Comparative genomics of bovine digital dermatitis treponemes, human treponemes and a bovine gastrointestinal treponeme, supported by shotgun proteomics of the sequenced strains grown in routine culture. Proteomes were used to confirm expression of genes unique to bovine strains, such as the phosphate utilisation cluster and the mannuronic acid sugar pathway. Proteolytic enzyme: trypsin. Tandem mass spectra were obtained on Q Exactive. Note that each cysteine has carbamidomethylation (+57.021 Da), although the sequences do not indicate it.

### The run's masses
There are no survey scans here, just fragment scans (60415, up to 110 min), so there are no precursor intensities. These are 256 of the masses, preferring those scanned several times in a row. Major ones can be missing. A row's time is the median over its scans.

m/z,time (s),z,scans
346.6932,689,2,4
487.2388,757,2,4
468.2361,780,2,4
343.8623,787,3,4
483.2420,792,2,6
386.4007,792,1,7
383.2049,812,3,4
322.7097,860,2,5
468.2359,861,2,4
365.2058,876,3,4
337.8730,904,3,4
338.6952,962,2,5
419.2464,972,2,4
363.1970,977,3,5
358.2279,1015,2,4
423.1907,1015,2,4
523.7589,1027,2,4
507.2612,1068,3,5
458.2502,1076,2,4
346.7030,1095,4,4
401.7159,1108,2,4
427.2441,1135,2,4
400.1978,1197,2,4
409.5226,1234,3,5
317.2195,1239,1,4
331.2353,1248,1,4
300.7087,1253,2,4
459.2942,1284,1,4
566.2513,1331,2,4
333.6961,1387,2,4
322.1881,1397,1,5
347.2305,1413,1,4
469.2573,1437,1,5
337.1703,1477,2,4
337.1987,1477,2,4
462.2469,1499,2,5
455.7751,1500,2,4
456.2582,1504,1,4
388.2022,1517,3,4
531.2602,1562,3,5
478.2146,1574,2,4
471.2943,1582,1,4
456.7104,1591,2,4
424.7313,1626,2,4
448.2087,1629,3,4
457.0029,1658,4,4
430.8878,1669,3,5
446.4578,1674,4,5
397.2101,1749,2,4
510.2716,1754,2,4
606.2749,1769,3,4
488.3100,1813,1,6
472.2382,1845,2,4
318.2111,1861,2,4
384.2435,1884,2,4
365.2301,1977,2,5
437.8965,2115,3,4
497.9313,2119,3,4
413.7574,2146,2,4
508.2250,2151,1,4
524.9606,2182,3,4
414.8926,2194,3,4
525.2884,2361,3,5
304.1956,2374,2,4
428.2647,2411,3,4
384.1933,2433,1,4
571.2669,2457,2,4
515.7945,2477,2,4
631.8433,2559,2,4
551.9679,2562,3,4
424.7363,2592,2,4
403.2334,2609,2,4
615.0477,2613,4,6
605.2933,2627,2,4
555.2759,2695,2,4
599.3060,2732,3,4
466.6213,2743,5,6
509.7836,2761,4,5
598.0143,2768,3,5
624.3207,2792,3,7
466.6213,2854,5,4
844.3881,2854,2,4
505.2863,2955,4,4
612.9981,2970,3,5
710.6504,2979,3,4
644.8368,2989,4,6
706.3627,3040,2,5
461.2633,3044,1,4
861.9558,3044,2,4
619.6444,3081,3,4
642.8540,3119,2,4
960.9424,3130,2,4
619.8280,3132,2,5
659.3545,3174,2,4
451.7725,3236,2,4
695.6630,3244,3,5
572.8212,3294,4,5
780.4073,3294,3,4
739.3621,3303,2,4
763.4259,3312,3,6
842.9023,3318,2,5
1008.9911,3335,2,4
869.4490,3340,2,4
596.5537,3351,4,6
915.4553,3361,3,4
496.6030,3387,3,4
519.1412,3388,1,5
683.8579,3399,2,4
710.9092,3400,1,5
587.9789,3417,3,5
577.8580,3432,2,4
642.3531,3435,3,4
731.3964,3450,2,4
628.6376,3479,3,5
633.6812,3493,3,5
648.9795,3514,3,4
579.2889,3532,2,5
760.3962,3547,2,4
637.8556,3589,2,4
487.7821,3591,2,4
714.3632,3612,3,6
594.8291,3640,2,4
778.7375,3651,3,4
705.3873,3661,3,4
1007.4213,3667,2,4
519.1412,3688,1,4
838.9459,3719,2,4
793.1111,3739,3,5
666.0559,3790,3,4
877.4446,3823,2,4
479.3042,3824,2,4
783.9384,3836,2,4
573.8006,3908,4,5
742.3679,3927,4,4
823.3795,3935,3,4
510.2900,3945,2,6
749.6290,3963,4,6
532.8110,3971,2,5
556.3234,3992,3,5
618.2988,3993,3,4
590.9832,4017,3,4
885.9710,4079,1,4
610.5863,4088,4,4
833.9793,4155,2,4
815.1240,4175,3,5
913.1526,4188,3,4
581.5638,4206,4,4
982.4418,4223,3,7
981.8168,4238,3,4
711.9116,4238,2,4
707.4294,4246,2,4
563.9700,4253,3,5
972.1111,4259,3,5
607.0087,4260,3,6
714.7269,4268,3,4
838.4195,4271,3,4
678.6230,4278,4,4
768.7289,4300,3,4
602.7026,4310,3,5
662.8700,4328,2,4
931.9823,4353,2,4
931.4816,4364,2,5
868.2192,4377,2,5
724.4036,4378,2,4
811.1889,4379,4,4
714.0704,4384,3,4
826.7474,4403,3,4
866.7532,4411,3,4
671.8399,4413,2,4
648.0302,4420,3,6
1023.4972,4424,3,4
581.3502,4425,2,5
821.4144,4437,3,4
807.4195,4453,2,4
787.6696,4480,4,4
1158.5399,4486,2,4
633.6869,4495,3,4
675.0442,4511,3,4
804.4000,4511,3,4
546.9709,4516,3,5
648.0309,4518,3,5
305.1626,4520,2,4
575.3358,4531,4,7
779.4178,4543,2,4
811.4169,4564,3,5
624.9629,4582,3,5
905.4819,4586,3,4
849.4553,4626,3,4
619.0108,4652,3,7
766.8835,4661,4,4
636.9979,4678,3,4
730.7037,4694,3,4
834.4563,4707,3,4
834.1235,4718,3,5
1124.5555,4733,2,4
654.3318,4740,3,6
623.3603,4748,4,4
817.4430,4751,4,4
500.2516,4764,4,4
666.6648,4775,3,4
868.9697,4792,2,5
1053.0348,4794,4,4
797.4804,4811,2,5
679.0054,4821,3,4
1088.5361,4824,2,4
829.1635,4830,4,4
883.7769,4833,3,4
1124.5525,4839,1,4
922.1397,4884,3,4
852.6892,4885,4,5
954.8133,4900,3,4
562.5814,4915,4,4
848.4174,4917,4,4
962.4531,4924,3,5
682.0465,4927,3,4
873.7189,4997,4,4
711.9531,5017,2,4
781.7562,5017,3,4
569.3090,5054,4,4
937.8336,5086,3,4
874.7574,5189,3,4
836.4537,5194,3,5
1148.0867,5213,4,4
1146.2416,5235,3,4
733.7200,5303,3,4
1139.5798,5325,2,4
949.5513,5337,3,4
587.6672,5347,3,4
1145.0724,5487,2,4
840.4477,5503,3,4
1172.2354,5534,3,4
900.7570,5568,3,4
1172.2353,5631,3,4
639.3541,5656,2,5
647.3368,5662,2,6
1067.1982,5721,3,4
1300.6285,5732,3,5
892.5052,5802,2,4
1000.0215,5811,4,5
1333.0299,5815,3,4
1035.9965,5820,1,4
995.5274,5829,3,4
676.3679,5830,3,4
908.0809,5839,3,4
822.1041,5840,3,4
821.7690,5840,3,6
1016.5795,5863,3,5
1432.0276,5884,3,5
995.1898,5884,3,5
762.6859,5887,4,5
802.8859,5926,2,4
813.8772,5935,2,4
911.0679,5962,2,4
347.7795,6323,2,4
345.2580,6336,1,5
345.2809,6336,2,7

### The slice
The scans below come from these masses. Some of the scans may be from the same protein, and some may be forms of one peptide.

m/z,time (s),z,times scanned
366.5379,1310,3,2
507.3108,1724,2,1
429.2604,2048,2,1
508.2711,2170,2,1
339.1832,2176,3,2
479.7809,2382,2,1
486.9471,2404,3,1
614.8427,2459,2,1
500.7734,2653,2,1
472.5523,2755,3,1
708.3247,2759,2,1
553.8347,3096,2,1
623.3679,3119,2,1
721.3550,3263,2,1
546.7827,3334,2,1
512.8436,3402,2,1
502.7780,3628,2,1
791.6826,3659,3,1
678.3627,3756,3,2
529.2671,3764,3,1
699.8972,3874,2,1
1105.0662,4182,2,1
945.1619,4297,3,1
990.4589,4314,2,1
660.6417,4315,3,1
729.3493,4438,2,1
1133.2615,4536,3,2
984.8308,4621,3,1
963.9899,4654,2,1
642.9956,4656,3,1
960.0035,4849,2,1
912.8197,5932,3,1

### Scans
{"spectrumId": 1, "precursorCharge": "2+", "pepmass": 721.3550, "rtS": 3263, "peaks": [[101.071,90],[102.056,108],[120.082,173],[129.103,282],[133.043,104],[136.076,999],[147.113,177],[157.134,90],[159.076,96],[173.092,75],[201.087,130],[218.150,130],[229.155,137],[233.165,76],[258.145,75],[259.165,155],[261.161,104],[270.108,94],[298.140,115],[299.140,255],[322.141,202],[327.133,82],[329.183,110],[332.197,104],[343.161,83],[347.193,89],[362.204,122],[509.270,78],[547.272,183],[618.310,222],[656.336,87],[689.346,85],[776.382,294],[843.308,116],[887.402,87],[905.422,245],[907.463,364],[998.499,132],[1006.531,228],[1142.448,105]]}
Identified fragments: y1 = 147.113 | y3 = 362.204 | y4 = 509.270 | y5 = 656.336 | y8 = 998.499 | y1-H2O = 129.103 | y2-NH3 = 258.145 | b3-H2O = 298.140 | Q immonium = 101.071 | E immonium = 102.056 | F immonium = 120.082
ID: DSLQNEVFFSQK
Estimated probability: 0.90
Protein: UvrABC system protein A (uvrA, A0A0B7GW84, Treponema phagedenis)
Likely co-fragmented peptide: YYGGCQNIDAIESAAAEEAK (3+), giving y2 = 218.150 | b2 = 327.133 | y3 = 347.193 | y5 = 547.272 | y6 = 618.310 | y7 = 689.346 | y8 = 776.382 | b7 = 843.308 | y9 = 905.422

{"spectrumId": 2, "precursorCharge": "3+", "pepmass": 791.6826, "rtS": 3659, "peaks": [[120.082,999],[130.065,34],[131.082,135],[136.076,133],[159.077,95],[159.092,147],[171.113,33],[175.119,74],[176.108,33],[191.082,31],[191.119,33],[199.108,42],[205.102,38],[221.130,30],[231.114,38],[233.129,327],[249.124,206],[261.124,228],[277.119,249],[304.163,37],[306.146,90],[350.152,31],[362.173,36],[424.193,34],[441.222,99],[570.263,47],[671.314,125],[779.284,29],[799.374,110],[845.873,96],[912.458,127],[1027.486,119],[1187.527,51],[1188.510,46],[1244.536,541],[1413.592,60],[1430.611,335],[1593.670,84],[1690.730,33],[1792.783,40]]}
Identified fragments: y1 = 175.119 | y2 = 304.163 | y3 = 441.222 | y4 = 570.263 | y5 = 671.314 | y6 = 799.374 | y7 = 912.458 | y8 = 1027.486 | y9 = 1187.527 | y10 = 1244.536 | y11 = 1430.611 | y12 = 1593.670 | y13 = 1690.730 | y13(2+) = 845.873 | b2 = 159.077 | b3 = 306.146 | y3-NH3 = 424.193 | y11-NH3 = 1413.592 | a2 = 131.082 | int(TP-CO) = 171.113 | int(TP) = 199.108 | int(FT-CO) = 221.130 | int(FT-H2O) = 231.114 | int(PY-CO) = 233.129 | int(FT) = 249.124 | int(PY) = 261.124 | int(FE) = 277.119 | int(YW) = 350.152 | int(TPY) = 362.173 | int(PYWGCD) = 779.284 | F immonium = 120.082 | Y immonium = 136.076 | W immonium = 159.092
ID: SAFEFTPYWGCDLQTEHER
Estimated probability: 0.99
Protein: Asparagine--tRNA ligase (asnS, A0AAE6M6Y3, Treponema phagedenis)

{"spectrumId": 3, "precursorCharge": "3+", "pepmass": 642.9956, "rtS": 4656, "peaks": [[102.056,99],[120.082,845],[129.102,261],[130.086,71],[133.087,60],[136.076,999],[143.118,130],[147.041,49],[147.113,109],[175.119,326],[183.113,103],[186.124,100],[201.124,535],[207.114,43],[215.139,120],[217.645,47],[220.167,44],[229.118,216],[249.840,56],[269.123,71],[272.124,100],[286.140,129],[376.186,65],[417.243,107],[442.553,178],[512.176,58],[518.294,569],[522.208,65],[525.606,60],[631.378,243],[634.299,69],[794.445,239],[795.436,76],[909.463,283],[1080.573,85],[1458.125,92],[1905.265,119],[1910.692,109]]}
Identified fragments: y1 = 175.119 | y3 = 417.243 | y4 = 518.294 | y5 = 631.378 | y6 = 794.445 | y7 = 909.463 | b2 = 229.118 | b3 = 376.186 | a2 = 201.124 | int(LT) = 215.139 | int(GLD) = 286.140 | E immonium = 102.056 | F immonium = 120.082 | Y immonium = 136.076
ID: LDFMQNVGLDYLTLER
Estimated probability: 0.99
Protein: UvrABC system protein A (uvrA, A0A0B7GW84, Treponema phagedenis)

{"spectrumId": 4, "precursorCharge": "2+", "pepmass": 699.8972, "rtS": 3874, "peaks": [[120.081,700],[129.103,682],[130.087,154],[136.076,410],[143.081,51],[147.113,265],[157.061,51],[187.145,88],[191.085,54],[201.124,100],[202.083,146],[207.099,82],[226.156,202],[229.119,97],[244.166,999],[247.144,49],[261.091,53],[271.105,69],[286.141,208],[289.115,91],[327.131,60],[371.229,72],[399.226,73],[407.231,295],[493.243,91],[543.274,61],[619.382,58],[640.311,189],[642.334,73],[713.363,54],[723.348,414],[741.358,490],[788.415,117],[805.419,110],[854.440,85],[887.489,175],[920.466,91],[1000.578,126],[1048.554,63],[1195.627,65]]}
Identified fragments: y1 = 147.113 | y7 = 788.415 | y8 = 887.489 | y9 = 1000.578 | b2 = 229.119 | b3 = 286.141 | b4 = 399.226 | y1-H2O = 129.103 | y1-NH3 = 130.087 | y5-H2O = 543.274 | a2 = 201.124 | a4 = 371.229
ID: IDGLIVNLEDGIK
Estimated probability: 0.99
Protein: UvrABC system protein A (uvrA, A0A0B7GW84, Treponema phagedenis)
Likely co-fragmented peptide: KYGGSFTISNSMEEAFKDADIVYPK (4+), giving y2 = 244.166 | y3 = 407.231 | b5 = 493.243 | y5 = 619.382 | b6 = 640.311 | b7 = 741.358 | b8 = 854.440

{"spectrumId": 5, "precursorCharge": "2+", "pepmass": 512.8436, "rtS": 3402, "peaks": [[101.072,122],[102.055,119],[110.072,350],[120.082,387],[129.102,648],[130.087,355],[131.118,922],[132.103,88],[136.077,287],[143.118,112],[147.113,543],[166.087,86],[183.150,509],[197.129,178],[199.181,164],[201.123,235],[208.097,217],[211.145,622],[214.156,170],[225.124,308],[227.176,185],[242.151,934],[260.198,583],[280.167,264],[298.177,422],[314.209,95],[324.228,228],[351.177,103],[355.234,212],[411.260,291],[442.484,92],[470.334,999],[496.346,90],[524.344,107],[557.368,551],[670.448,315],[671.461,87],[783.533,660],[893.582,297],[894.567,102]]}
Identified fragments: y1 = 147.113 | y2 = 260.198 | y4 = 470.334 | y5 = 557.368 | y6 = 670.448 | y7 = 783.533 | b2 = 242.151 | b3 = 355.234 | y1-H2O = 129.102 | y1-NH3 = 130.087 | y8-H2O = 893.582 | y8-NH3 = 894.567 | b2-NH3 = 225.124 | a2 = 214.156 | int(PI-CO) = 183.150 | int(LL-CO) = 199.181 | int(LS) = 201.123 | int(PI) = 211.145 | int(LL) = 227.176 | int(LSP-H2O) = 280.167 | int(LSP) = 298.177 | int(LLS) = 314.209 | int(PII) = 324.228 | int(LLSP) = 411.260 | Q immonium = 101.072
ID: IQLLSPIIK
Estimated probability: 0.99
Protein: UvrABC system protein A (uvrA, A0A0B7GW84, Treponema phagedenis)

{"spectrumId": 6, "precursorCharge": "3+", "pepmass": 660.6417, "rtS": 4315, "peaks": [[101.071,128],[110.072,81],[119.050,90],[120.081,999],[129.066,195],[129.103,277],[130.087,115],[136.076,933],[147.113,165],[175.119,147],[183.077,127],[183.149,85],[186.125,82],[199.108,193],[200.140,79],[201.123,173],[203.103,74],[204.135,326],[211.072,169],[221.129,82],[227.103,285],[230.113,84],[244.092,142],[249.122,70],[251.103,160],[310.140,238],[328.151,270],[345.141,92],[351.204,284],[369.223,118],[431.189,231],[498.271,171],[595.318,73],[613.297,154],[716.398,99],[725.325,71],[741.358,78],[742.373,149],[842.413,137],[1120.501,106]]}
Identified fragments: y1 = 147.113 | y2 = 204.135 | y3 = 351.204 | y4 = 498.271 | y5 = 613.297 | y6 = 741.358 | y7 = 842.413 | y9 = 1120.501 | y1-H2O = 129.103 | y1-NH3 = 130.087 | y2-H2O = 186.125 | int(PE-CO) = 199.108 | int(TF-CO) = 221.129 | int(PE) = 227.103 | int(TQ) = 230.113 | int(QD) = 244.092 | int(TF) = 249.122 | int(PET-H2O) = 310.140 | int(PET) = 328.151 | int(TQD) = 345.141 | Q immonium = 101.071 | F immonium = 120.081 | Y immonium = 136.076
ID: TNPETFAVDYTQDFFGK
Estimated probability: 0.98
Protein: Asparagine--tRNA ligase (asnS, A0AAE6M6Y3, Treponema phagedenis)

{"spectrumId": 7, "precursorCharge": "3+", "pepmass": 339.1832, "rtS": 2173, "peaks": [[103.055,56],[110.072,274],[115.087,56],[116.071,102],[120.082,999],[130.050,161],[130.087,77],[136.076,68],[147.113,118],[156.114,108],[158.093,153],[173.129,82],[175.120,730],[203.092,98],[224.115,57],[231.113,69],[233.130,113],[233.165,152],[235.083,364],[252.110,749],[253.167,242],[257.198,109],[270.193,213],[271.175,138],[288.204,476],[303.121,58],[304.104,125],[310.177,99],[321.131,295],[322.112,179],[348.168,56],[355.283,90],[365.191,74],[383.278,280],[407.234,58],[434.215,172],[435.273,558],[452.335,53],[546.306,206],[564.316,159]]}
Identified fragments: y1 = 175.120 | y2 = 288.204 | y3 = 435.273 | y4 = 564.316 | b2 = 252.110 | y1-NH3 = 158.093 | y2-H2O = 270.193 | y2-NH3 = 271.175 | y4-H2O = 546.306 | b2-NH3 = 235.083 | b3-H2O = 321.131 | b4-H2O = 434.215 | a2 = 224.115 | H immonium = 110.072 | F immonium = 120.082
ID: NHSLEFLR
Estimated probability: 0.99
Protein: Asparagine--tRNA ligase (asnS, A0AAE6M6Y3, Treponema phagedenis)

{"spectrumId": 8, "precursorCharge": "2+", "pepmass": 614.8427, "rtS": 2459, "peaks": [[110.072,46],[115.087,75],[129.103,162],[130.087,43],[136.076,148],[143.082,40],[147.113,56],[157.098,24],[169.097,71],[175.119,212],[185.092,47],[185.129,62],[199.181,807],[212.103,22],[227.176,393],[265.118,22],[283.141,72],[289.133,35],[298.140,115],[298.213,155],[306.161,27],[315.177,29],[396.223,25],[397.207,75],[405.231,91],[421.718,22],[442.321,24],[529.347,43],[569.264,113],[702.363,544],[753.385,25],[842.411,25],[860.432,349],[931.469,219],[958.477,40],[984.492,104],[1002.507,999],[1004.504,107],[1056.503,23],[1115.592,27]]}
Identified fragments: y1 = 175.119 | y2 = 306.161 | y3 = 405.231 | y6 = 702.363 | y8 = 860.432 | y9 = 931.469 | y10 = 1002.507 | y11 = 1115.592 | b2 = 227.176 | b3 = 298.213 | y2-NH3 = 289.133 | y8-H2O(2+) = 421.718 | y10-H2O = 984.492 | a2 = 199.181 | int(AA-CO) = 115.087 | int(AA) = 143.082 | int(PA) = 169.097 | int(IA) = 185.129 | int(PAE) = 298.140 | int(PAEV) = 397.207
ID: IIAAGTPAEVMR
Estimated probability: 0.99
Protein: UvrABC system protein A (uvrA, A0A0B7GW84, Treponema phagedenis)

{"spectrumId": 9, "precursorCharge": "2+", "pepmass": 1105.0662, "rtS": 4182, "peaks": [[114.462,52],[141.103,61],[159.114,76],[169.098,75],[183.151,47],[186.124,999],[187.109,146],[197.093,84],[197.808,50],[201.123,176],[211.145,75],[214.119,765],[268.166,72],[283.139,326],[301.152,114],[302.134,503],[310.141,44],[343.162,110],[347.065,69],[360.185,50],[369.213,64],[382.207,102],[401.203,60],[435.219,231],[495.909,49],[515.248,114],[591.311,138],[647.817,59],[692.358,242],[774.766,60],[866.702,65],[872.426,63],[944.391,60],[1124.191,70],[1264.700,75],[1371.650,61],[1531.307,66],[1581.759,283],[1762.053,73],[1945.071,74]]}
Identified fragments: y5 = 435.219 | y7 = 591.311 | y8 = 692.358 | y14 = 1371.650 | b2 = 214.119 | b3 = 301.152 | b5 = 515.248 | y2-NH3 = 187.109 | b2-NH3 = 197.093 | b3-H2O = 283.139 | b4-H2O = 382.207 | a2 = 186.124 | int(IP-CO) = 183.151 | int(IP) = 211.145 | int(PLG) = 268.166 | int(SVD) = 302.134 | int(PLGT) = 369.213 | int(VSVD) = 401.203
ID: NVSVDIPLGTFTCITGVSGSGK
Estimated probability: 0.90
Protein: UvrABC system protein A (uvrA, A0A0B7GW84, Treponema phagedenis)

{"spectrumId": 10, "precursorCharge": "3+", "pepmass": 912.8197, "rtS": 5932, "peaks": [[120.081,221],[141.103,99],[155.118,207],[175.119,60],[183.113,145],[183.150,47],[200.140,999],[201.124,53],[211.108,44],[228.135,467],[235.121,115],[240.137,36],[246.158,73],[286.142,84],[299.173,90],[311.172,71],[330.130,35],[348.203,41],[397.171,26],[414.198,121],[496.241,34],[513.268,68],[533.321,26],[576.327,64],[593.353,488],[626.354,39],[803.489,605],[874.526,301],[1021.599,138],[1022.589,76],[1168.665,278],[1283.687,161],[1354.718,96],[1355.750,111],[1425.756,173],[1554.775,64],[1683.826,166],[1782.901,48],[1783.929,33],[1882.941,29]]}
Identified fragments: y1 = 175.119 | y2 = 246.158 | y5 = 593.353 | y7 = 803.489 | y8 = 874.526 | y9 = 1021.599 | y10 = 1168.665 | y11 = 1283.687 | y12 = 1354.718 | y13 = 1425.756 | y15 = 1683.826 | y16 = 1782.901 | b2 = 228.135 | b3 = 299.173 | b4 = 414.198 | b5 = 513.268 | b6 = 626.354 | y4-NH3(2+) = 240.137 | y5-NH3 = 576.327 | b2-NH3 = 211.108 | b4-NH3 = 397.171 | b5-NH3 = 496.241 | a2 = 200.140 | int(TV-H2O) = 183.113 | int(TV) = 201.124 | int(PH) = 235.121 | int(ADV) = 286.142 | int(EEA) = 330.130 | int(IPH) = 348.203 | F immonium = 120.081
ID: NIADVLNLTVEEAADFFAPIPHIAR
Estimated probability: 0.99
Protein: UvrABC system protein A (uvrA, A0A0B7GW84, Treponema phagedenis)

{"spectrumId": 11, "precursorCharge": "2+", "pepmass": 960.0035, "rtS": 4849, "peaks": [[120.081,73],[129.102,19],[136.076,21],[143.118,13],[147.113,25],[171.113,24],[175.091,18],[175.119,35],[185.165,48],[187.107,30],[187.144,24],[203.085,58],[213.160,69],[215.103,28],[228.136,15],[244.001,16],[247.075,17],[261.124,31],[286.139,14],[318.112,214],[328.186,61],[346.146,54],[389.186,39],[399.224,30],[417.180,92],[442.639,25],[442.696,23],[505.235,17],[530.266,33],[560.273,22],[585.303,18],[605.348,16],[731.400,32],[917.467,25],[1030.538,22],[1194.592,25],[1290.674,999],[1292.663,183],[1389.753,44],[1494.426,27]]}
Identified fragments: y1 = 175.119 | y5 = 505.235 | y7 = 731.400 | y9 = 917.467 | y10 = 1030.538 | y12 = 1290.674 | y13 = 1389.753 | b2 = 203.085 | b3 = 318.112 | b4 = 417.180 | b5 = 530.266 | a2 = 175.091 | a4 = 389.186 | int(LG-CO) = 143.118 | int(LG) = 171.113 | int(VL-CO) = 185.165 | int(DV-CO) = 187.107 | int(VL) = 213.160 | int(DV) = 215.103 | int(IGG) = 228.136 | int(MD) = 247.075 | int(PY) = 261.124 | int(DVL) = 328.186 | int(MDV) = 346.146 | int(PYLGE) = 560.273 | Y immonium = 136.076
ID: AMDVLVPYLGEIIGGSER
Estimated probability: 0.99
Protein: Asparagine--tRNA ligase (asnS, A0AAE6M6Y3, Treponema phagedenis)

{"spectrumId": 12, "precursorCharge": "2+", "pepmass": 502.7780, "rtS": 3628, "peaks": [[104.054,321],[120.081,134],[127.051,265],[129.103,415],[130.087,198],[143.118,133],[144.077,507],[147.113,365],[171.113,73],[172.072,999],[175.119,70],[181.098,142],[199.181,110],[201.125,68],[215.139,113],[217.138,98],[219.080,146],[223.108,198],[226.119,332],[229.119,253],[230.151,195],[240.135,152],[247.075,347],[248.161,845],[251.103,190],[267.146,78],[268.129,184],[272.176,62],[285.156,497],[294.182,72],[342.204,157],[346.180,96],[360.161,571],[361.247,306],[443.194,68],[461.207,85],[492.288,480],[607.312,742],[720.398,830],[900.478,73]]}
Identified fragments: y1 = 147.113 | y2 = 248.161 | y3 = 361.247 | y4 = 492.288 | y5 = 607.312 | y6 = 720.398 | b2 = 172.072 | b3 = 285.156 | y1-H2O = 129.103 | y1-NH3 = 130.087 | y2-H2O = 230.151 | b3-H2O = 267.146 | b3-NH3 = 268.129 | a2 = 144.077 | int(GL-CO) = 143.118 | int(GL) = 171.113 | int(ID-CO) = 201.125 | int(LT) = 215.139 | int(DM-CO) = 219.080 | int(ID) = 229.119 | int(DM) = 247.075 | int(LID) = 342.204 | int(MLT) = 346.180 | int(IDM) = 360.161 | int(DMLT) = 461.207 | M immonium = 104.054
ID: NGLIDMLTK
Estimated probability: 0.99
Protein: Asparagine--tRNA ligase (asnS, A0AAE6M6Y3, Treponema phagedenis)

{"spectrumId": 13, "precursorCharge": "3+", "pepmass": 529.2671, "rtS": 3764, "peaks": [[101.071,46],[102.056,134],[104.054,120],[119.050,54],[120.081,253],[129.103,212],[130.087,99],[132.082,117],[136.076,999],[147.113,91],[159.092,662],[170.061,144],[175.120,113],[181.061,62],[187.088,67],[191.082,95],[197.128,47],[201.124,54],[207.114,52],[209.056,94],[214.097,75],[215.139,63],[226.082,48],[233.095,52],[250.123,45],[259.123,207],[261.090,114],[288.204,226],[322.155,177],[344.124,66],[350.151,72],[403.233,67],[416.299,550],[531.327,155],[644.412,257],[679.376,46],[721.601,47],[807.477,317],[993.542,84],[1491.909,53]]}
Identified fragments: y1 = 147.113 | y3 = 416.299 | y4 = 531.327 | y5 = 644.412 | y6 = 807.477 | y1-H2O = 129.103 | y1-NH3 = 130.087 | b2-H2O = 226.082 | a1 = 102.056 | int(YW-CO) = 322.155 | int(YW) = 350.151 | Y immonium = 136.076 | W immonium = 159.092
ID: ENYWWYLDLRK
Estimated probability: 0.99
Protein: Asparagine--tRNA ligase (asnS, A0AAE6M6Y3, Treponema phagedenis)

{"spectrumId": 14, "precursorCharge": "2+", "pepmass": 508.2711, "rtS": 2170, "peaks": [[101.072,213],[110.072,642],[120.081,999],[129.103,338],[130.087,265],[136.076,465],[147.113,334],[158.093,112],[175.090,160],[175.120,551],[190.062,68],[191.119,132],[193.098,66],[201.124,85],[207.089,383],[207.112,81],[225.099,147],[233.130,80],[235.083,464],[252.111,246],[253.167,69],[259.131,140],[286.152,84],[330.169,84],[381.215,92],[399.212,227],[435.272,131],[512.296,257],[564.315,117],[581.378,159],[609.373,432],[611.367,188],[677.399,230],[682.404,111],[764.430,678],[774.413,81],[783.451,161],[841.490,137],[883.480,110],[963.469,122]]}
The same neutral mass as scan 7, in a different charge state and at about the same time. The peaks in common include scan 7's b2, y1, y3 and y4.
Identified fragments: y1 = 175.120 | y3 = 435.272 | y4 = 564.315 | y5 = 677.399 | y6 = 764.430 | b2 = 252.111 | y1-NH3 = 158.093 | y7-H2O = 883.480 | b2-NH3 = 235.083 | int(SL) = 201.124 | int(HS-H2O) = 207.089 | int(HS) = 225.099 | int(SLE) = 330.169 | H immonium = 110.072 | F immonium = 120.081
ID: NHSLEFLR
Estimated probability: 0.99
Protein: Asparagine--tRNA ligase (asnS, A0AAE6M6Y3, Treponema phagedenis)

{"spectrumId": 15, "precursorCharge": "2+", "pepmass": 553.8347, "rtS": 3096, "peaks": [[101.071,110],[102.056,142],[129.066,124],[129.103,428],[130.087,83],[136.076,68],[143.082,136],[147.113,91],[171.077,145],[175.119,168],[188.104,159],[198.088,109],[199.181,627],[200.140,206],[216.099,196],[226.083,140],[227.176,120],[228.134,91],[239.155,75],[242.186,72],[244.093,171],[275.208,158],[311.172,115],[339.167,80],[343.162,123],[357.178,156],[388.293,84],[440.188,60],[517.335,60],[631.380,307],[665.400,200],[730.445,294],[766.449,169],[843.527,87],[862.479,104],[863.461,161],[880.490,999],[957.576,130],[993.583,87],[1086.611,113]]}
Identified fragments: y1 = 175.119 | y5 = 665.400 | y6 = 766.449 | y7 = 880.490 | y8 = 993.583 | b2 = 227.176 | y7-H2O = 862.479 | y7-NH3 = 863.461 | a2 = 199.181 | Y immonium = 136.076
ID: LINTLTYLR
Estimated probability: 0.99
Protein: UvrABC system protein A (uvrA, A0A0B7GW84, Treponema phagedenis)
Likely co-fragmented peptide: NTQNIENLVNELKK (3+), giving y1 = 147.113 | b2 = 216.099 | y2 = 275.208 | y3 = 388.293 | y4 = 517.335 | y5 = 631.380 | y6 = 730.445 | y7 = 843.527 | y8 = 957.576 | y9 = 1086.611

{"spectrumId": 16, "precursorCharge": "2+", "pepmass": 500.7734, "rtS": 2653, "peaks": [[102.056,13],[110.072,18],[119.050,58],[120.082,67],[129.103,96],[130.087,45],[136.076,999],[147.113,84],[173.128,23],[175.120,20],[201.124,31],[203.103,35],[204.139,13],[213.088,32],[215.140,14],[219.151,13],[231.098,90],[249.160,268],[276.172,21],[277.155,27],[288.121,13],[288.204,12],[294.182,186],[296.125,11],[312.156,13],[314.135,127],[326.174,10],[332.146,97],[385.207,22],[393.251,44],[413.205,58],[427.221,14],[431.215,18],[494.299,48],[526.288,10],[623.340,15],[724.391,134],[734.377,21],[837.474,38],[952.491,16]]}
Identified fragments: y1 = 147.113 | y2 = 294.182 | y3 = 393.251 | y4 = 494.299 | y5 = 623.340 | y6 = 724.391 | y7 = 837.474 | b2 = 277.155 | y1-H2O = 129.103 | y1-NH3 = 130.087 | y2-H2O = 276.172 | a2 = 249.160 | int(TV-CO) = 173.128 | int(TV) = 201.124 | int(TE-CO) = 203.103 | int(TE-H2O) = 213.088 | int(LT) = 215.140 | int(TE) = 231.098 | int(TET-H2O) = 314.135 | int(TET) = 332.146 | int(TETV) = 431.215 | E immonium = 102.056 | F immonium = 120.082 | Y immonium = 136.076
ID: YLTETVFK
Estimated probability: 0.99
Protein: Asparagine--tRNA ligase (asnS, A0AAE6M6Y3, Treponema phagedenis)

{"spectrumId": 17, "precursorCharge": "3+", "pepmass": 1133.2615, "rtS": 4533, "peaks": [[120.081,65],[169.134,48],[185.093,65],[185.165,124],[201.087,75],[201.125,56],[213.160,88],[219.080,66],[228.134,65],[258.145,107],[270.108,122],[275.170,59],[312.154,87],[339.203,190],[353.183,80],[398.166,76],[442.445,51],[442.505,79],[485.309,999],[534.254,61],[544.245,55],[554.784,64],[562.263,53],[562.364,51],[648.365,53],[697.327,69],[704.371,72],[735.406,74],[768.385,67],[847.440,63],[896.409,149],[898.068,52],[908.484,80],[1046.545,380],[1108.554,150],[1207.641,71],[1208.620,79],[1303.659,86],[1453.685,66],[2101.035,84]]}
Identified fragments: y2 = 275.170 | y4 = 485.309 | y5 = 648.365 | y6 = 735.406 | y9 = 1046.545 | y12 = 1303.659 | b2 = 213.160 | b10 = 908.484 | b12 = 1108.554 | b13 = 1207.641 | y2-NH3 = 258.145 | a2 = 185.165 | int(PS) = 185.093 | int(AE) = 201.087 | int(SI) = 201.125 | int(VQ) = 228.134 | int(PVD) = 312.154 | int(PLQ) = 339.203 | int(PSPA) = 353.183 | F immonium = 120.081
ID: LVPSPASGQAAEVQAESILVFGEAPVDSYPLQK
Estimated probability: 0.90
Protein: Asparagine--tRNA ligase (asnS, A0AAE6M6Y3, Treponema phagedenis)

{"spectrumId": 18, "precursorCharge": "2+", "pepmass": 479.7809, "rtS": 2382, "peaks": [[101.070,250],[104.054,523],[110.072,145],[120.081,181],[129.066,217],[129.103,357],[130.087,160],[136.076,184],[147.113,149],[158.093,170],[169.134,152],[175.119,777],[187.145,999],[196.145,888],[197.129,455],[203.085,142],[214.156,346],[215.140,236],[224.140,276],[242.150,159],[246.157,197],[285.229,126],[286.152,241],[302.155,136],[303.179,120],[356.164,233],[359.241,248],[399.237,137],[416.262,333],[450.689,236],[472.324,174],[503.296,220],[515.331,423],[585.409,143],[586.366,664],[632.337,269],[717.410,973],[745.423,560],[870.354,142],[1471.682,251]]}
Identified fragments: y1 = 175.119 | y2 = 303.179 | y3 = 416.262 | y4 = 515.331 | y5 = 586.366 | y6 = 717.410 | b2 = 242.150 | y1-NH3 = 158.093 | y2-NH3 = 286.152 | y3-NH3 = 399.237 | b2-H2O = 224.140 | b3-NH3 = 356.164 | a1 = 101.070 | a2 = 214.156 | int(MA) = 203.085 | int(MAV) = 302.155 | M immonium = 104.054
ID: QLMAVIQR
Estimated probability: 0.99
Protein: UvrABC system protein A (uvrA, A0A0B7GW84, Treponema phagedenis)

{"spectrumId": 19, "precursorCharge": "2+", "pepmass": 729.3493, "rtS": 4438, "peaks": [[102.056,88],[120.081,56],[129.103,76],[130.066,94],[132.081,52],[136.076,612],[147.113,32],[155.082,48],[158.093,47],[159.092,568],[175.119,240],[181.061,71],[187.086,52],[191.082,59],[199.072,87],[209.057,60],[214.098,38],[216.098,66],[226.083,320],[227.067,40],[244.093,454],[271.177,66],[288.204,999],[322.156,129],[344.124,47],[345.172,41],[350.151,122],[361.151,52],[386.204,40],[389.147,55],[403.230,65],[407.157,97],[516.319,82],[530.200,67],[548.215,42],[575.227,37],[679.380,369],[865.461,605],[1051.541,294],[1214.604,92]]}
Against scan 13, this peptide measures about 128.10 Da lighter. Shifted by that mass: scan 13's y3 to 288.204 (y2 here), y4 to 403.230 (y3 here), y5 to 516.319 (y4 here), y6 to 679.380 (y5 here).
Identified fragments: y1 = 175.119 | y2 = 288.204 | y3 = 403.230 | y4 = 516.319 | y5 = 679.380 | y6 = 865.461 | y7 = 1051.541 | y8 = 1214.604 | b2 = 244.093 | b3 = 407.157 | y1-NH3 = 158.093 | y2-NH3 = 271.177 | y3-NH3 = 386.204 | b2-H2O = 226.083 | b2-NH3 = 227.067 | b3-H2O = 389.147 | b4-H2O = 575.227 | a1 = 102.056 | a2 = 216.098 | int(YW-CO) = 322.156 | int(YW) = 350.151 | Y immonium = 136.076 | W immonium = 159.092
ID: ENYWWYLDLR
Estimated probability: 0.99
Protein: Asparagine--tRNA ligase (asnS, A0AAE6M6Y3, Treponema phagedenis)

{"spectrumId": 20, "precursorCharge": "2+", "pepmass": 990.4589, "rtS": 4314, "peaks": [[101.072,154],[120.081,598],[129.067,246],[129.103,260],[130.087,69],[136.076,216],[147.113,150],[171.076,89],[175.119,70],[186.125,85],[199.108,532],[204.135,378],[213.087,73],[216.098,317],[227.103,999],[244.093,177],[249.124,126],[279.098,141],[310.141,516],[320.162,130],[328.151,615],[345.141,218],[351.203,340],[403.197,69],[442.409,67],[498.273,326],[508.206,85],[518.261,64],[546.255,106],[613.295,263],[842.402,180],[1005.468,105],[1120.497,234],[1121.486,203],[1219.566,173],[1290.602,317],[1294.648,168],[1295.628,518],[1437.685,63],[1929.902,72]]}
The same neutral mass as scan 6, at another charge and at about the same time. Shared peaks include scan 6's y1, y2, y3, y4, y5, y7 and y9.
Identified fragments: y1 = 147.113 | y2 = 204.135 | y3 = 351.203 | y4 = 498.273 | y5 = 613.295 | y7 = 842.402 | y8 = 1005.468 | y9 = 1120.497 | y10 = 1219.566 | y11 = 1290.602 | b2 = 216.098 | y1-H2O = 129.103 | y1-NH3 = 130.087 | y2-H2O = 186.125 | b10-NH3 = 1121.486 | int(PE-CO) = 199.108 | int(PE) = 227.103 | int(QD) = 244.093 | int(TF) = 249.124 | int(DY) = 279.098 | int(PET-H2O) = 310.141 | int(TFA) = 320.162 | int(PET) = 328.151 | int(TQD) = 345.141 | int(DYTQ) = 508.206 | int(PETFA) = 546.255 | Q immonium = 101.072 | F immonium = 120.081 | Y immonium = 136.076
ID: TNPETFAVDYTQDFFGK
Estimated probability: 0.99
Protein: Asparagine--tRNA ligase (asnS, A0AAE6M6Y3, Treponema phagedenis)

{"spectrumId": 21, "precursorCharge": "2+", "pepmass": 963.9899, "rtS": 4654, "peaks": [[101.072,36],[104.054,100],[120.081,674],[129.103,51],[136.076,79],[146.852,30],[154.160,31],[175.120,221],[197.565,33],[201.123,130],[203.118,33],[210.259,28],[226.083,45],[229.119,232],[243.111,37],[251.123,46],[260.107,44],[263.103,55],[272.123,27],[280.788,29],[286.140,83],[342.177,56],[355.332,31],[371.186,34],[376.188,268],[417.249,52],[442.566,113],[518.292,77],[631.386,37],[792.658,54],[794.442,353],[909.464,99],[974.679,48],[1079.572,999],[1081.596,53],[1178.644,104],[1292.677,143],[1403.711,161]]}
The same neutral mass as scan 3, at another charge and at about the same time. Shared peaks include that scan's b2, b3, y1, y3, y4, y5, y6 and y7.
Identified fragments: y1 = 175.120 | y3 = 417.249 | y4 = 518.292 | y5 = 631.386 | y6 = 794.442 | y7 = 909.464 | y9 = 1079.572 | y10 = 1178.644 | y11 = 1292.677 | b2 = 229.119 | b3 = 376.188 | y12-NH3 = 1403.711 | a2 = 201.123 | int(QN) = 243.111 | int(MQ) = 260.107 | int(DF) = 263.103 | int(GLD) = 286.140 | int(QNV) = 342.177 | Q immonium = 101.072 | M immonium = 104.054 | F immonium = 120.081 | Y immonium = 136.076
ID: LDFMQNVGLDYLTLER
Estimated probability: 0.99
Protein: UvrABC system protein A (uvrA, A0A0B7GW84, Treponema phagedenis)

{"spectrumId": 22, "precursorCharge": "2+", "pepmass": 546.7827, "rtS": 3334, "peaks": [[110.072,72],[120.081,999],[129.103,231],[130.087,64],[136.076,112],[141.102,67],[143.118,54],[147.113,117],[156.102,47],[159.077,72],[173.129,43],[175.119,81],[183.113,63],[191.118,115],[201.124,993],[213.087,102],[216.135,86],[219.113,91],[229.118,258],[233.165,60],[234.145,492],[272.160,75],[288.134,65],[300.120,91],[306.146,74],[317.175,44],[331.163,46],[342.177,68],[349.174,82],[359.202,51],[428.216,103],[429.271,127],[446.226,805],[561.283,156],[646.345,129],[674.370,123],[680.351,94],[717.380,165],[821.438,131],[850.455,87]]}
Identified fragments: y1 = 147.113 | y2 = 234.145 | y3 = 349.174 | y4 = 446.226 | y6 = 646.345 | y7 = 717.380 | b2 = 229.118 | y1-H2O = 129.103 | y1-NH3 = 130.087 | y2-H2O = 216.135 | y3-H2O = 331.163 | y4-H2O = 428.216 | a2 = 201.124 | int(FA-CO) = 191.118 | int(PD) = 213.087 | int(FA) = 219.113 | int(FAS-H2O) = 288.134 | int(PDS) = 300.120 | int(FAS) = 306.146 | F immonium = 120.081
ID: DLFASLPDSK
Estimated probability: 0.99
Protein: UvrABC system protein A (uvrA, A0A0B7GW84, Treponema phagedenis)
Likely co-fragmented peptide: TGLFIAMPSR (2+), giving b2 = 159.077 | y1 = 175.119 | b3 = 272.160 | y3 = 359.202 | y5 = 561.283 | y6 = 674.370 | y7 = 821.438

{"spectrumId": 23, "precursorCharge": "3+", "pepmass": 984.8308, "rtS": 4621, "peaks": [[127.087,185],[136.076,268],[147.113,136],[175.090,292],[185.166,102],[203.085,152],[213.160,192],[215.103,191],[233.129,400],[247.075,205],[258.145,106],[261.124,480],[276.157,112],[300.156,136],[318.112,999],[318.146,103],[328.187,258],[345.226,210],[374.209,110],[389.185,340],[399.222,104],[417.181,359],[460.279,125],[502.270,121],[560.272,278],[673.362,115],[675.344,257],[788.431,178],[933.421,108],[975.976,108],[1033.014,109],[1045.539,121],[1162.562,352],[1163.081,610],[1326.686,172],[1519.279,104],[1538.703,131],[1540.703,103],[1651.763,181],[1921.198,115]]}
Compared with scan 11, this peptide measures about 1033.48 Da heavier. Shared peaks include scan 11's b2, b3 and b4. Shifted by that mass: that scan's y5 to 1538.703 (y14 here).
Identified fragments: y1 = 147.113 | y2 = 276.157 | y4 = 460.279 | y14 = 1538.703 | y18(2+) = 975.976 | b2 = 203.085 | b3 = 318.112 | b4 = 417.181 | y2-H2O = 258.145 | a2 = 175.090 | a4 = 389.185 | int(LGE) = 300.156 | int(DVL) = 328.187 | int(PYL) = 374.209 | int(PYLGE) = 560.272 | int(PYLGEI) = 673.362 | Y immonium = 136.076
ID: AMDVLVPYLGEIIGGSEREDNYAALEK
Estimated probability: 0.90
Protein: Asparagine--tRNA ligase (asnS, A0AAE6M6Y3, Treponema phagedenis)

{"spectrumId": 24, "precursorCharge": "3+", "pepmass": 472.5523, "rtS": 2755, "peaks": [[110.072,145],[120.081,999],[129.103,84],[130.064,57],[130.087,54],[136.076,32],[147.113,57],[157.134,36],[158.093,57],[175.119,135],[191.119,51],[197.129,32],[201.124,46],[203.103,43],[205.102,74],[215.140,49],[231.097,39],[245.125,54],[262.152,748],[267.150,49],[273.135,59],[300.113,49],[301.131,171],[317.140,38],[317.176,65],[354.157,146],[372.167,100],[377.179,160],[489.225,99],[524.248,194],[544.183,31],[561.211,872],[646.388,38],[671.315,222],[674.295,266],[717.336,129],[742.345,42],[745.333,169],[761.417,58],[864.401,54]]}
Identified fragments: y1 = 175.119 | y2 = 262.152 | y3 = 377.179 | y4 = 524.248 | y5 = 671.315 | b2 = 317.140 | b4 = 561.211 | b5 = 674.295 | b6 = 745.333 | y1-NH3 = 158.093 | y2-NH3 = 245.125 | b2-NH3 = 300.113 | b4-NH3 = 544.183 | a6 = 717.336 | F immonium = 120.081
ID: CREDLAFFDSR
Estimated probability: 0.99
Protein: Asparagine--tRNA ligase (asnS, A0AAE6M6Y3, Treponema phagedenis)

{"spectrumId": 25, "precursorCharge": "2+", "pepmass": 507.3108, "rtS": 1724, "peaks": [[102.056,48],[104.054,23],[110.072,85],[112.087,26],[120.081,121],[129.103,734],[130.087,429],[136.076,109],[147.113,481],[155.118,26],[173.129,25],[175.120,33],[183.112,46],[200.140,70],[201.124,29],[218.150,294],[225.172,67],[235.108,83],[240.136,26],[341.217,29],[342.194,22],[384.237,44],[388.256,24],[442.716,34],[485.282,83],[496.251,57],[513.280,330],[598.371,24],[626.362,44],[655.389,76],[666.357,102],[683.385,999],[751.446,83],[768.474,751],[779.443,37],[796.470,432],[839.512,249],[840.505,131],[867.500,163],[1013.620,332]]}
Identified fragments: y1 = 147.113 | y2 = 218.150 | y4 = 388.256 | b3 = 384.237 | b4 = 513.280 | b5 = 626.362 | b6 = 683.385 | b6(2+) = 342.194 | b7 = 796.470 | b8 = 867.500 | y1-H2O = 129.103 | y1-NH3 = 130.087 | y2-H2O = 200.140 | y2-NH3 = 201.124 | b4-NH3 = 496.251 | b6-NH3 = 666.357 | b7-NH3 = 779.443 | a4 = 485.282 | a5 = 598.371 | a6 = 655.389 | a7 = 768.474 | a8 = 839.512 | E immonium = 102.056 | R-NH3 immonium = 112.087
ID: RINELGLAK
Estimated probability: 0.99
Protein: Asparagine--tRNA ligase (asnS, A0AAE6M6Y3, Treponema phagedenis)

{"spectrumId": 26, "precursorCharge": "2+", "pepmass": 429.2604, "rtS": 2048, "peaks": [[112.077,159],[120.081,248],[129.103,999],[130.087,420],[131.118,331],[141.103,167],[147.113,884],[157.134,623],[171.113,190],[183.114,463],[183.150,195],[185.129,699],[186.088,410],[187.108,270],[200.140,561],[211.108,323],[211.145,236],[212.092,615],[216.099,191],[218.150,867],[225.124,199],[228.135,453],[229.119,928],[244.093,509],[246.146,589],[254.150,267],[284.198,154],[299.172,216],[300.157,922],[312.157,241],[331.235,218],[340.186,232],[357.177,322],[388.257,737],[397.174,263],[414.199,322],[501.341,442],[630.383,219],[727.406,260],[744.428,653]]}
Compared with scan 25, this peptide measures about 156.10 Da lighter. Recurring here: that scan's y1, y2 and y4. Shifted by that mass: that scan's b3 to 228.135 (b2 here), b4 to 357.177 (b3 here).
Identified fragments: y1 = 147.113 | y2 = 218.150 | y3 = 331.235 | y4 = 388.257 | y5 = 501.341 | y6 = 630.383 | y7 = 744.428 | b2 = 228.135 | b3 = 357.177 | y1-H2O = 129.103 | y1-NH3 = 130.087 | y7-NH3 = 727.406 | b2-NH3 = 211.108 | a2 = 200.140 | int(LGL) = 284.198 | int(ELG) = 300.157 | int(NELG) = 414.199
ID: INELGLAK
Estimated probability: 0.99
Protein: Asparagine--tRNA ligase (asnS, A0AAE6M6Y3, Treponema phagedenis)

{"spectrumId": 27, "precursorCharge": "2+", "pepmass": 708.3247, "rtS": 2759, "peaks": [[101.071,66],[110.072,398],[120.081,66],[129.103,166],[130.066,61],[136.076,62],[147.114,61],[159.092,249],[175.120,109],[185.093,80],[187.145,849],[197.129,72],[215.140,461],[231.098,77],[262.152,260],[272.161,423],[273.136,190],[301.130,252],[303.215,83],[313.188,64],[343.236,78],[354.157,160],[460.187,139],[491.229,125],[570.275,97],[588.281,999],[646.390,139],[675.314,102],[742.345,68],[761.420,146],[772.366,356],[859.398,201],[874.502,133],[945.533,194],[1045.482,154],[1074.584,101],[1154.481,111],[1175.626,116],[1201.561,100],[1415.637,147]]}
Identified fragments: y1 = 175.120 | y2 = 262.152 | y6 = 742.345 | b9 = 1154.481 | parent = 1415.637 | F immonium = 120.081
ID: CREDLAFFDSR
Estimated probability: 0.90
Protein: Asparagine--tRNA ligase (asnS, A0AAE6M6Y3, Treponema phagedenis)

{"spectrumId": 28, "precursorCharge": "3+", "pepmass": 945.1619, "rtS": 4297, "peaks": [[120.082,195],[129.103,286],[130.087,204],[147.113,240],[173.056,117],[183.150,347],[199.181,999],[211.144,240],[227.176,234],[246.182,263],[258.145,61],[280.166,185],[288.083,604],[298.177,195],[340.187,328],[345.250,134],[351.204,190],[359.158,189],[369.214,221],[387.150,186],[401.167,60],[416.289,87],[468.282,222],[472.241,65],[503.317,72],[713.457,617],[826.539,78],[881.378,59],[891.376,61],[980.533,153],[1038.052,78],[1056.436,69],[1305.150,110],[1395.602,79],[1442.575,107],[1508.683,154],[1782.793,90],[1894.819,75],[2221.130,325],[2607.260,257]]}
Identified fragments: nothing assigned
ID: unassigned

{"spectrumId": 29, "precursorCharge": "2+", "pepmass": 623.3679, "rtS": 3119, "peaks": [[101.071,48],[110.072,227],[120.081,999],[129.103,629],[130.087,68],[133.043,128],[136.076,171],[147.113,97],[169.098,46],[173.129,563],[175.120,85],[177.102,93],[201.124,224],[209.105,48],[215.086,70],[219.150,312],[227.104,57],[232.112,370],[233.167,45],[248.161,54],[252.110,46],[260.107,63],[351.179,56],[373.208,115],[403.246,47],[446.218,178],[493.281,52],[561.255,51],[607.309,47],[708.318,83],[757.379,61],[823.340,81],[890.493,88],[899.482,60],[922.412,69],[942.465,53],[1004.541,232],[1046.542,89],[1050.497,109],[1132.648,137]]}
Compared with scan 12, this peptide measures about 241.18 Da heavier. Recurring here: that scan's y1, y2 and y5.
Identified fragments: y1 = 147.113 | y2 = 248.161 | y5 = 607.309 | y8 = 890.493 | y9 = 1004.541 | y10 = 1132.648 | y1-H2O = 129.103 | y1-NH3 = 130.087
ID: IKNGLIDMLTK
Estimated probability: 0.90
Protein: Asparagine--tRNA ligase (asnS, A0AAE6M6Y3, Treponema phagedenis)

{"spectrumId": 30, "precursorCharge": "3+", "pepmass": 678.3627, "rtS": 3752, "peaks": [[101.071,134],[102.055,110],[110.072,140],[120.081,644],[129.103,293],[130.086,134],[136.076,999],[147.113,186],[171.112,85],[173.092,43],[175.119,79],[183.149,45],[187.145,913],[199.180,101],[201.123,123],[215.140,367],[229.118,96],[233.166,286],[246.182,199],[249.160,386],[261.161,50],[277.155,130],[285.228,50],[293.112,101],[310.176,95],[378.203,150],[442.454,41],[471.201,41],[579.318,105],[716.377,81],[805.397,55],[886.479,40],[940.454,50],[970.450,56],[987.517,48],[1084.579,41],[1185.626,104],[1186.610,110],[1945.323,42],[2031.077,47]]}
Identified fragments: y1 = 147.113 | y2 = 246.182 | y5 = 579.318 | y6 = 716.377 | y8 = 886.479 | y9 = 987.517 | y11 = 1185.626 | b2 = 215.140 | b3 = 378.203 | y1-H2O = 129.103 | y1-NH3 = 130.086 | b11-H2O = 1186.610 | a2 = 187.145 | int(GL) = 171.112 | int(LD-CO) = 201.123 | int(LD) = 229.118 | int(LY-CO) = 249.160 | int(LY) = 277.155 | int(HFAD) = 471.201 | E immonium = 102.055 | H immonium = 110.072 | F immonium = 120.081 | Y immonium = 136.076
ID: TLYILDEPTTGLHFADVK
Estimated probability: 0.99
Protein: UvrABC system protein A (uvrA, A0A0B7GW84, Treponema phagedenis)

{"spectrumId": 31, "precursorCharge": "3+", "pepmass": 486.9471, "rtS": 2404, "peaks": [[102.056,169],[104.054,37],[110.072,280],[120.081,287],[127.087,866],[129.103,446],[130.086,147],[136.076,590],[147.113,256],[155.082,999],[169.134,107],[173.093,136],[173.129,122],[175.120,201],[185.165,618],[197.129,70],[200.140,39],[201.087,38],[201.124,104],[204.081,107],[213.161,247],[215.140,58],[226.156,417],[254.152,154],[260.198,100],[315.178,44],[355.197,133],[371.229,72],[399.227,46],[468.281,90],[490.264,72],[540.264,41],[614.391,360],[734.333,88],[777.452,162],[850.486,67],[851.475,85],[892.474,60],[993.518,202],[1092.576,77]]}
Identified fragments: y1 = 147.113 | y2 = 260.198 | y5 = 614.391 | y6 = 777.452 | y7 = 892.474 | y8 = 993.518 | y9 = 1092.576 | b2 = 155.082 | b3 = 254.152 | y1-H2O = 129.103 | y1-NH3 = 130.086 | y3-H2O = 371.229 | a2 = 127.087 | a3 = 226.156 | int(PV-CO) = 169.134 | int(VT-CO) = 173.129 | int(VI-CO) = 185.165 | int(PV) = 197.129 | int(VT) = 201.124 | int(VI) = 213.161 | int(PKE) = 355.197 | int(PKEI) = 468.281 | E immonium = 102.056 | Y immonium = 136.076
ID: GPVIVTDYPKEIK
Estimated probability: 0.99
Protein: Asparagine--tRNA ligase (asnS, A0AAE6M6Y3, Treponema phagedenis)

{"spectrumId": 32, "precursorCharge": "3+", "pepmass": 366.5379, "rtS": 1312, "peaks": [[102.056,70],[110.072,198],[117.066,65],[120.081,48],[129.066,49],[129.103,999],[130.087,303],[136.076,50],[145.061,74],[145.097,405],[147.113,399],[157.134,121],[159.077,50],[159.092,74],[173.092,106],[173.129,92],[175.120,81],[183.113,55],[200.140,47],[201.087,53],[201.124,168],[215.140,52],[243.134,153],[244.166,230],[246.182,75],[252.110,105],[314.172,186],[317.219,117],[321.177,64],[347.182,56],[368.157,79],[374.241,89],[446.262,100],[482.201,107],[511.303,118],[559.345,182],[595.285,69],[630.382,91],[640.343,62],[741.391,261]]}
Identified fragments: y1 = 147.113 | y3 = 374.241 | y4 = 511.303 | y5 = 640.343 | y6 = 741.391 | b2 = 201.124 | y1-H2O = 129.103 | y1-NH3 = 130.087 | b2-H2O = 183.113 | a2 = 173.129 | int(TEH) = 368.157 | int(TEHN) = 482.201 | E immonium = 102.056 | H immonium = 110.072
ID: LSGVTEHNLK
Estimated probability: 0.99
Protein: UvrABC system protein A (uvrA, A0A0B7GW84, Treponema phagedenis)
Likely co-fragmented peptide: TAIEAVK (2+), giving b2 = 173.092 | y2 = 246.182 | y3 = 317.219 | y4 = 446.262 | y5 = 559.345 | y6 = 630.382

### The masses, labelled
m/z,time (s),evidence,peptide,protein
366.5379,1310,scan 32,LSGVTEHNLK,uvrA
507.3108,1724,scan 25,RINELGLAK,asnS
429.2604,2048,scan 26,INELGLAK,asnS
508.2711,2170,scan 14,NHSLEFLR,asnS
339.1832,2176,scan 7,NHSLEFLR,asnS
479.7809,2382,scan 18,QLMAVIQR,uvrA
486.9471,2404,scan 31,GPVIVTDYPKEIK,asnS
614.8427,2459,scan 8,IIAAGTPAEVMR,uvrA
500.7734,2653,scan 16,YLTETVFK,asnS
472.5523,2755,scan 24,CREDLAFFDSR,asnS
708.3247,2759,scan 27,CREDLAFFDSR,asnS
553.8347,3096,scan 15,LINTLTYLR,uvrA
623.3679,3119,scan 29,IKNGLIDMLTK,asnS
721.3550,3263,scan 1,DSLQNEVFFSQK,uvrA
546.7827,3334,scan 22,DLFASLPDSK,uvrA
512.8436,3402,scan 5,IQLLSPIIK,uvrA
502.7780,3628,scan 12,NGLIDMLTK,asnS
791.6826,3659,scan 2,SAFEFTPYWGCDLQTEHER,asnS
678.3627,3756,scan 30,TLYILDEPTTGLHFADVK,uvrA
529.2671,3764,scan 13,ENYWWYLDLRK,asnS
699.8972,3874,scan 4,IDGLIVNLEDGIK,uvrA
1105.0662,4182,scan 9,NVSVDIPLGTFTCITGVSGSGK,uvrA
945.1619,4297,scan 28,unknown,-
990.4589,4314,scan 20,TNPETFAVDYTQDFFGK,asnS
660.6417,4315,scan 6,TNPETFAVDYTQDFFGK,asnS
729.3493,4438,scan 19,ENYWWYLDLR,asnS
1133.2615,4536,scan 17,LVPSPASGQAAEVQAESILVFGEAPVDSYPLQK,asnS
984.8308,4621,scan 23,AMDVLVPYLGEIIGGSEREDNYAALEK,asnS
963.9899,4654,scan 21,LDFMQNVGLDYLTLER,uvrA
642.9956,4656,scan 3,LDFMQNVGLDYLTLER,uvrA
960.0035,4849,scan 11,AMDVLVPYLGEIIGGSER,asnS
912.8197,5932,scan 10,NIADVLNLTVEEAADFFAPIPHIAR,uvrA

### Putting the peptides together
- Scans 1, 3, 4, 5, 8, 9, 10, 15, 18, 21, 22, 30 and 32: 12 peptides of UvrABC system protein A (uvrA, A0A0B7GW84, Treponema phagedenis). These scans cover residues 160-168, 191-203, 253-264, 482-497, 542-550, 586-597, 629-660, 726-735, 797-821 and 865-890 of its 959 residues.
- Scans 2, 6, 7, 11, 12, 13, 14, 16, 17, 19, 20, 23, 24, 25, 26, 27, 29 and 31: 15 peptides of Asparagine--tRNA ligase (asnS, A0AAE6M6Y3, Treponema phagedenis). These scans cover residues 80-112, 114-121, 195-211, 288-309, 332-371 and 386-432 of its 473 residues.